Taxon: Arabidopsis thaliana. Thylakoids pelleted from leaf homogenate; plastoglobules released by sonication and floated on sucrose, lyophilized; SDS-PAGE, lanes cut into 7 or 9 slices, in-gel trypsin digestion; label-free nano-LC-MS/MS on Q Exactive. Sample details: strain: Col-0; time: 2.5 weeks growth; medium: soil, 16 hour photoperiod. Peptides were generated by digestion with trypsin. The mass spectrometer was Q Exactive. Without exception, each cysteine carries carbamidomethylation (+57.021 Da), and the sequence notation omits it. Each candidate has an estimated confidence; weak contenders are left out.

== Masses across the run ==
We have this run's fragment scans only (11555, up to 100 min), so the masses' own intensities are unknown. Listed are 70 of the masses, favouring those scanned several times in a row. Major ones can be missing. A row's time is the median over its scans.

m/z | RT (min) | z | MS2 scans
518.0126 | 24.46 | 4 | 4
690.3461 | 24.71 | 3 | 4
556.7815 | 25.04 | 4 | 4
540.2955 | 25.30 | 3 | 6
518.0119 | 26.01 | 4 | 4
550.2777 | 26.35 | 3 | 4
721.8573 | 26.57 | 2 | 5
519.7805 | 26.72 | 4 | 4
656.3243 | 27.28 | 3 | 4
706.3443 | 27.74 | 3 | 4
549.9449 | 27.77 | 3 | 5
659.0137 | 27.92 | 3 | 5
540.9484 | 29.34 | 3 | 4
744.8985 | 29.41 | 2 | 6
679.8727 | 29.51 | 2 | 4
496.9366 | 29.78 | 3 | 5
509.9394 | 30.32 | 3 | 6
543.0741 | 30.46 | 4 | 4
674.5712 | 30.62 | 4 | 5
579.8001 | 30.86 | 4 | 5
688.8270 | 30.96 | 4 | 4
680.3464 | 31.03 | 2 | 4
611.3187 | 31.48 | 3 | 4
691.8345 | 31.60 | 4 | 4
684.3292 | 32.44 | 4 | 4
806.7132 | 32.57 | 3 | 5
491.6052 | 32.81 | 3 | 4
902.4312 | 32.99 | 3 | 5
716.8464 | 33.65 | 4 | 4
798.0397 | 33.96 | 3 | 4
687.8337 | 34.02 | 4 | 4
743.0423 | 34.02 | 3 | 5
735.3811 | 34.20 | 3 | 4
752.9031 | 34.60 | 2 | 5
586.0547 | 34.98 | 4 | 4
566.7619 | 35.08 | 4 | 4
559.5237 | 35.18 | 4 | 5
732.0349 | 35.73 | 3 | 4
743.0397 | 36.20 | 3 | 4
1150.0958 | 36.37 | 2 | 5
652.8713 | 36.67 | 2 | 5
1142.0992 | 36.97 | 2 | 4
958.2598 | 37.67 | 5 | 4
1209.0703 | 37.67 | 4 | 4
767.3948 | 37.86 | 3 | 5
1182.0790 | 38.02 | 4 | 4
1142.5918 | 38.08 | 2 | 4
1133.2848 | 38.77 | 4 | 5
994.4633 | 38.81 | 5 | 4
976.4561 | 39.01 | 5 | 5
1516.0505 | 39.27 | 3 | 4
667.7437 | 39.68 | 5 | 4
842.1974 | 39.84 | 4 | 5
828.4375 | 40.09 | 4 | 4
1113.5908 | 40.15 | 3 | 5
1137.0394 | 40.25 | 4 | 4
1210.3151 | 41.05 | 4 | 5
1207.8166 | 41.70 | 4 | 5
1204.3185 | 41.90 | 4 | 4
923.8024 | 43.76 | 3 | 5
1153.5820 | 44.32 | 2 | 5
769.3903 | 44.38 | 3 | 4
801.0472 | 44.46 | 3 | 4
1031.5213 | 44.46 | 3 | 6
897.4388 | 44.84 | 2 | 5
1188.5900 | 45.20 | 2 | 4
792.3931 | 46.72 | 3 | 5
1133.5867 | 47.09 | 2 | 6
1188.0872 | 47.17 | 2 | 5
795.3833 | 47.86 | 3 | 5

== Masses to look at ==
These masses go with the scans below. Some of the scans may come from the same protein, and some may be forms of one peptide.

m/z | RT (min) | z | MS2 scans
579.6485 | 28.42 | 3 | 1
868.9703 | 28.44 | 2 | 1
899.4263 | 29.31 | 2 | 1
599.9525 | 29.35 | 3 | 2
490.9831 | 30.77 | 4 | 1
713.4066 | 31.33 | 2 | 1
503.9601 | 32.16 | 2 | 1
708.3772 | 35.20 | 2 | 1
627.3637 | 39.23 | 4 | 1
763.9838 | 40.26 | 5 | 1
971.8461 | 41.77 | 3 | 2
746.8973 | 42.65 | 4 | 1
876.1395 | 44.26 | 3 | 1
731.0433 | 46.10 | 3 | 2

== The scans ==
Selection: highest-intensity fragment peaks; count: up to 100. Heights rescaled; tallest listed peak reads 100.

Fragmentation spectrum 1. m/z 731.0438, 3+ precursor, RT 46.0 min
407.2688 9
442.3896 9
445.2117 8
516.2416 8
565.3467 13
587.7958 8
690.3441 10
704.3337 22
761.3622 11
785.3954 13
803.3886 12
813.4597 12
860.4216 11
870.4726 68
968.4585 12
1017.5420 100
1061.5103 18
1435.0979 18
Top candidate: TPAEFASVGSNIFGTFGTFLK (strong, 90%)
Protein: Glutathione S-transferase DHAR1, mitochondrial (DHAR1, Q9FWR4)
Fragment matches: 1017.5420 is y9, 870.4726 is y8, 704.3337 is b7, 1061.5103 is b11, 785.3954 is b8-H2O, 565.3467 is y5, 813.4597 is y7, 803.3886 is b8, 860.4216 is b9, 407.2688 is y3, 445.2117 is int PAEF

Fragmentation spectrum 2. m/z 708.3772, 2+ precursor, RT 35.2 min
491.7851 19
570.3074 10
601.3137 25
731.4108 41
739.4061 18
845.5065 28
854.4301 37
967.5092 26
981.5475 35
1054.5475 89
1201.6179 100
Top candidate: TLFSLDSFEKTK (strong, 90%)
Protein: Glutathione S-transferase DHAR1, mitochondrial (DHAR1, Q9FWR4)
Fragment matches: 1201.6179 is y10, 1054.5475 is y9, 854.4301 is y7, 967.5092 is y8, 601.3137 is y10²⁺, 739.4061 is y6

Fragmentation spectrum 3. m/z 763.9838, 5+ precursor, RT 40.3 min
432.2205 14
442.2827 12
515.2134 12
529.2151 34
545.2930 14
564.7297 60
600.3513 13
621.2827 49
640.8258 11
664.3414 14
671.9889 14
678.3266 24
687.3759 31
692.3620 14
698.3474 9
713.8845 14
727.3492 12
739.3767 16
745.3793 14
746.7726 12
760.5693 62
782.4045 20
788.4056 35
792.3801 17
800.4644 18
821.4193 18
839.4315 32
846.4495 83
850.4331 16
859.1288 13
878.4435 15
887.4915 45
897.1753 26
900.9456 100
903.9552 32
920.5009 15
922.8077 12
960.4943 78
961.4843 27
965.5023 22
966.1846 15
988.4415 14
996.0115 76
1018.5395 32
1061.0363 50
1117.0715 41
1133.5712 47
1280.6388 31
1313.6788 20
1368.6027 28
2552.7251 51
Top candidate: SKDSNDGSEHALLVELEALENHLKSHDGPFIAGER picked at isotope +1 (strong, 90%)
Protein: Glutathione S-transferase DHAR1, mitochondrial (DHAR1, Q9FWR4)
Fragment matches: 846.4495 is y8, 960.4943 is y17²⁺, 996.0115 is y18²⁺, 564.7297 is b11²⁺, 621.2827 is b12²⁺, 1117.0715 is y20²⁺, 529.2151 is b10²⁺, 839.4315 is y15²⁺, 903.9552 is y16²⁺, 961.4843 is y9, 1313.6788 is y12, 782.4045 is y14²⁺, 432.2205 is y4, 692.3620 is y6, 713.8845 is y13²⁺, 664.3414 is y18³⁺, 727.3492 is b14²⁺, 515.2134 is b5-NH3

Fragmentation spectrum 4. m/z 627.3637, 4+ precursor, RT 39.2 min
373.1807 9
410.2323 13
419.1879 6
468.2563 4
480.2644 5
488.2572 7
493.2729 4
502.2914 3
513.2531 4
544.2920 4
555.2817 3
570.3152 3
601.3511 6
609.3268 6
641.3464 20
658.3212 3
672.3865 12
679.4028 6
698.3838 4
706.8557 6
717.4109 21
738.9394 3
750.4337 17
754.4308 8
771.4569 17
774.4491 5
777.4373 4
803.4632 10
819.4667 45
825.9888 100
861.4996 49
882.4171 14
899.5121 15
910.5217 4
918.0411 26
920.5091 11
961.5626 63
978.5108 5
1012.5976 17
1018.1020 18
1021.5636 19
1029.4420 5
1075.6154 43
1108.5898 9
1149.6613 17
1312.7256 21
Top candidate: VSAVDLSLAPKLYHLQVALGHFK (very strong, 99%)
Protein: Glutathione S-transferase DHAR1, mitochondrial (DHAR1, Q9FWR4)
Fragment matches: 825.9888 is y14²⁺, 961.5626 is y17²⁺, 861.4996 is y15²⁺, 1075.6154 is y19²⁺, 918.0411 is b17²⁺, 1312.7256 is y11, 717.4109 is y19³⁺, 1018.1020 is y18²⁺, 1149.6613 is y10, 1012.5976 is y9, 750.4337 is y20³⁺, 771.4569 is y7, 899.5121 is y8, 672.3865 is y6, 754.4308 is y7-NH3, 488.2572 is y4, 601.3511 is y5, 679.4028 is b13²⁺
Another precursor seems to contribute: FSTTPLSDIFK, charge 2, m/z 628.33; its peaks: 609.3268 is y5, 819.4667 is y7, 920.5091 is y8, 1021.5636 is y9, 1108.5898 is y10

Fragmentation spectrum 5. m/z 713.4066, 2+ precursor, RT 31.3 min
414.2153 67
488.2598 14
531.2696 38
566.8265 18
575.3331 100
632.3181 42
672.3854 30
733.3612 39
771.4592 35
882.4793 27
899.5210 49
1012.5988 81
Relative to scan 4, this peptide measures about 1080.63 Da lighter. Shared peaks include scan 4's y4, y6, y7, y8 and y9.
Top candidate: LYHLQVALGHFK (very strong, 99%)
Protein: Glutathione S-transferase DHAR1, mitochondrial (DHAR1, Q9FWR4)
Fragment matches: 575.3331 is y10²⁺, 1012.5988 is y9, 414.2153 is b3, 899.5210 is y8, 771.4592 is y7, 672.3854 is y6, 882.4793 is y8-NH3, 566.8265 is b10²⁺, 488.2598 is y4

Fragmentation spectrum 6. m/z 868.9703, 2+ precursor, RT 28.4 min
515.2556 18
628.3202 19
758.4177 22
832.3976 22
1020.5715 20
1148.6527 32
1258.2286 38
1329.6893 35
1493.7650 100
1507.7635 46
Top candidate: TKTEEKYVISGWAPK (strong, 90%)
Protein: Glutathione S-transferase DHAR1, mitochondrial (DHAR1, Q9FWR4)
Fragment matches: 1493.7650 is b13, 1507.7635 is y13, 1148.6527 is y10, 758.4177 is y7, 1020.5715 is y9, 628.3202 is y6-NH3

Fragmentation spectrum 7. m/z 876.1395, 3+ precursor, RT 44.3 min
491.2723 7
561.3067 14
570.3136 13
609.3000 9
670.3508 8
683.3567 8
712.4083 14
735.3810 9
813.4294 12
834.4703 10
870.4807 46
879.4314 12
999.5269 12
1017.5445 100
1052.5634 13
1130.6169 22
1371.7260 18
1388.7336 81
Top candidate: PPLKTPAEFASVGSNIFGTFGTFLK (strong, 90%)
Protein: Glutathione S-transferase DHAR1, mitochondrial (DHAR1, Q9FWR4)
Fragment matches: 1017.5445 is y9, 1388.7336 is y13, 870.4807 is y8, 1130.6169 is y10, 561.3067 is b11-H2O²⁺, 712.4083 is y6, 1052.5634 is b10, 570.3136 is b11²⁺, 999.5269 is y9-H2O, 834.4703 is b8, 735.3810 is y14-H2O²⁺, 683.3567 is b14-NH3²⁺, 491.2723 is b9²⁺

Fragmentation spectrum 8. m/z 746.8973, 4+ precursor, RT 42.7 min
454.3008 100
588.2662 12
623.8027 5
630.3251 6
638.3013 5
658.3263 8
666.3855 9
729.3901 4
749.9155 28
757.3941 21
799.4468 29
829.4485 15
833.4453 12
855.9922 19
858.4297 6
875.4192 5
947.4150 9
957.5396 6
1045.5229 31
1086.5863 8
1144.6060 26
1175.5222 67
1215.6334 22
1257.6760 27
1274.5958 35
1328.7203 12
Top candidate: IDDKWVTDSDVIVGILEEKYPDPPLK (very strong, 99%)
Protein: Glutathione S-transferase DHAR1, mitochondrial (DHAR1, Q9FWR4)
Fragment matches: 454.3008 is y4, 1175.5222 is b10, 1274.5958 is b11, 799.4468 is y14²⁺, 749.9155 is y13²⁺, 1215.6334 is y10, 757.3941 is b6, 855.9922 is y15²⁺, 829.4485 is y7, 1328.7203 is y11, 588.2662 is b10²⁺, 666.3855 is y6, 1086.5863 is y9, 658.3263 is b5, 957.5396 is y8, 858.4297 is b7, 630.3251 is a5

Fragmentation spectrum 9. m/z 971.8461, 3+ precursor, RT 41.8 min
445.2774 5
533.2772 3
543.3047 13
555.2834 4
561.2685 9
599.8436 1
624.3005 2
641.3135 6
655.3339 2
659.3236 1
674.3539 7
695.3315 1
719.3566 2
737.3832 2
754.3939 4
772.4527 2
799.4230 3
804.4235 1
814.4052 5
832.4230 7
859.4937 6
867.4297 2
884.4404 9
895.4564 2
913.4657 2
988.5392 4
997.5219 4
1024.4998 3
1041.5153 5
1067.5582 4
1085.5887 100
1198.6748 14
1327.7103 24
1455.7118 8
Top candidate: FEQGVIGTPQLTDSIEIPESVEVLGQK (strong, 90%)
Protein: Probable plastid-lipid-associated protein 1, chloroplastic (PAP1, O81439)
Fragment matches: 1085.5887 is y10, 1327.7103 is y12, 1198.6748 is y11, 543.3047 is y10²⁺, 561.2685 is b5, 1455.7118 is b14-H2O, 832.4230 is b8, 674.3539 is b6, 859.4937 is y8, 641.3135 is int PESVEV, 445.2774 is y4, 814.4052 is b8-H2O, 988.5392 is y9, 555.2834 is int PQLTD, 533.2772 is a5, 772.4527 is y7, 804.4235 is a8, 599.8436 is y11²⁺

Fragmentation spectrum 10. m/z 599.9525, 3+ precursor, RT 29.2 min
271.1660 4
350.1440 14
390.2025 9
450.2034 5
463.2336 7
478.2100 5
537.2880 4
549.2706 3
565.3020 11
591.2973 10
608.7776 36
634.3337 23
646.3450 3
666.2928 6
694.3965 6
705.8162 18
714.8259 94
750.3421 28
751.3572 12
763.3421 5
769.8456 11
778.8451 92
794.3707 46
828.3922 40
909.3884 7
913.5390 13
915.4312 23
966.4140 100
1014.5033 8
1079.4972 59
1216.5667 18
Top candidate: AAVGAPDHLGDCPFSQR (very strong, 99%)
Protein: Glutathione S-transferase DHAR1, mitochondrial (DHAR1, Q9FWR4)
Fragment matches: 966.4140 is y8, 714.8259 is y12²⁺, 778.8451 is y14²⁺, 1079.4972 is y9, 794.3707 is y6, 828.3922 is y15²⁺, 608.7776 is y10²⁺, 750.3421 is y13²⁺, 634.3337 is y5, 1216.5667 is y10, 705.8162 is y12-H2O²⁺, 769.8456 is y14-H2O²⁺, 390.2025 is y3, 909.3884 is y7, 463.2336 is int PDHL, 666.2928 is y11²⁺, 537.2880 is y4

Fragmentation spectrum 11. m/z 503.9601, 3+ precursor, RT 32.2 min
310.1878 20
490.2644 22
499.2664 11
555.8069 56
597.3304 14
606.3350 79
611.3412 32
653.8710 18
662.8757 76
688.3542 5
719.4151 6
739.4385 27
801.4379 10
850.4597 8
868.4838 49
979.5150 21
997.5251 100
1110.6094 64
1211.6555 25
Top candidate: ALLTLEEKSLTYK picked at isotope +1 (very strong, 99%)
Protein: Glutathione S-transferase DHAR1, mitochondrial (DHAR1, Q9FWR4)
Fragment matches: 997.5251 is y8, 606.3350 is y10²⁺, 662.8757 is y11²⁺, 1110.6094 is y9, 555.8069 is y9²⁺, 868.4838 is y7, 611.3412 is y5, 739.4385 is y6, 1211.6555 is y10, 490.2644 is y8-H2O²⁺, 979.5150 is y8-H2O, 653.8710 is y11-H2O²⁺, 597.3304 is y10-H2O²⁺, 499.2664 is y8²⁺, 719.4151 is y12²⁺

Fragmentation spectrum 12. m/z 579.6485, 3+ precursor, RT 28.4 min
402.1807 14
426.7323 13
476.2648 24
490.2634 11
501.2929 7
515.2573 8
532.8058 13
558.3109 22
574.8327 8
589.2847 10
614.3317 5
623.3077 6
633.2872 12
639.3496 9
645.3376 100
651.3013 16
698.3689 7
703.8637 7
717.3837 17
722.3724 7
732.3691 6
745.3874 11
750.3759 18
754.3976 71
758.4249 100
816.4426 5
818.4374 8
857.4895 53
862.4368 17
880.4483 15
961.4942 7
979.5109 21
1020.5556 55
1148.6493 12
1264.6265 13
The same neutral mass as scan 6, at another charge and at about the same time. The peaks in common include that scan's y7, y9 and y10.
Top candidate: TKTEEKYVISGWAPK (very strong, 99%)
Protein: Glutathione S-transferase DHAR1, mitochondrial (DHAR1, Q9FWR4)
Fragment matches: 758.4249 is y7, 645.3376 is y6, 754.3976 is y13²⁺, 1020.5556 is y9, 857.4895 is y8, 558.3109 is y5, 979.5109 is b8, 717.3837 is b6, 862.4368 is b7-H2O, 880.4483 is b7, 402.1807 is int SGWA, 1148.6493 is y10, 745.3874 is y13-H2O²⁺, 490.2634 is b8²⁺, 589.2847 is b5, 639.3496 is y11²⁺, 574.8327 is y10²⁺, 818.4374 is y14²⁺, 703.8637 is y12²⁺, 961.4942 is b8-H2O

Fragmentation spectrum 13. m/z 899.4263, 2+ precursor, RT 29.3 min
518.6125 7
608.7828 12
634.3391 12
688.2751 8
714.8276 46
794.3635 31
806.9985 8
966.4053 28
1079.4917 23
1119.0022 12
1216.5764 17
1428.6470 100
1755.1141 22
The same neutral mass as scan 10, at another charge and at about the same time. Shared peaks include scan 10's y5, y6, y8, y9, y10, y10²⁺ and y12²⁺.
Top candidate: AAVGAPDHLGDCPFSQR (strong, 90%)
Protein: Glutathione S-transferase DHAR1, mitochondrial (DHAR1, Q9FWR4)
Fragment matches: 1428.6470 is y12, 714.8276 is y12²⁺, 794.3635 is y6, 966.4053 is y8, 1079.4917 is y9, 1216.5764 is y10, 608.7828 is y10²⁺, 634.3391 is y5

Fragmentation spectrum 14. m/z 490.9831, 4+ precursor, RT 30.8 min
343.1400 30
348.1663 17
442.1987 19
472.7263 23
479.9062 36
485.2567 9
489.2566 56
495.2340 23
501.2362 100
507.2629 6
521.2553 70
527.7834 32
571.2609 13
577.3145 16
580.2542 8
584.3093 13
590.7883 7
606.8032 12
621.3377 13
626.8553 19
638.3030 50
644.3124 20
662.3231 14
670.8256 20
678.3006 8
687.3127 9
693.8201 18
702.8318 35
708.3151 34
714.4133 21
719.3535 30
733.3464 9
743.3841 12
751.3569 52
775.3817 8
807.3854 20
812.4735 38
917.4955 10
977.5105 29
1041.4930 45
Top candidate: SWSVPESFPHVHNYM(ox)K (very strong, 99%)
Protein: Glutathione S-transferase DHAR1, mitochondrial (DHAR1, Q9FWR4)
Fragment matches: 501.2362 is y12³⁺, 521.2553 is y8²⁺, 489.2566 is y8-CH4SO²⁺, 751.3569 is y12²⁺, 638.3030 is y10²⁺, 1041.4930 is y8, 702.8318 is y11²⁺, 708.3151 is y5, 343.1400 is b3-H2O, 719.3535 is y12-CH4SO²⁺, 472.7263 is y7²⁺, 807.3854 is y6, 670.8256 is y11-CH4SO²⁺, 693.8201 is y11-H2O²⁺, 571.2609 is y4, 743.3841 is y6-CH4SO

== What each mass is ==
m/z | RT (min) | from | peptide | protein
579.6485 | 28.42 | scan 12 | TKTEEKYVISGWAPK | DHAR1
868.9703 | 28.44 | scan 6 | TKTEEKYVISGWAPK | DHAR1
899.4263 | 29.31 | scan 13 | AAVGAPDHLGDCPFSQR | DHAR1
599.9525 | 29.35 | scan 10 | AAVGAPDHLGDCPFSQR | DHAR1
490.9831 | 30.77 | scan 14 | SWSVPESFPHVHNYM(ox)K | DHAR1
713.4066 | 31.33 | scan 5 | LYHLQVALGHFK | DHAR1
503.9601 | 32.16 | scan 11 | ALLTLEEKSLTYK picked at isotope +1 | DHAR1
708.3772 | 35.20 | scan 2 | TLFSLDSFEKTK | DHAR1
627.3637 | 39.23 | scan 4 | VSAVDLSLAPKLYHLQVALGHFK | DHAR1
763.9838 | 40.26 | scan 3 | SKDSNDGSEHALLVELEALENHLKSHDGPFIAGER picked at isotope +1 | DHAR1
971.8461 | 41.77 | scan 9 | FEQGVIGTPQLTDSIEIPESVEVLGQK | PAP1
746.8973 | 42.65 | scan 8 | IDDKWVTDSDVIVGILEEKYPDPPLK | DHAR1
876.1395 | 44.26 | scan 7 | PPLKTPAEFASVGSNIFGTFGTFLK | DHAR1
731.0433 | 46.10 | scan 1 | TPAEFASVGSNIFGTFGTFLK | DHAR1

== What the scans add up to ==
- Scans 1, 2, 3, 4, 5, 6, 7, 8, 10, 11, 12, 13 and 14: 11 peptides of Glutathione S-transferase DHAR1, mitochondrial (DHAR1, Q9FWR4). These scans cover residues 9-38 and 65-210 of its 213 residues.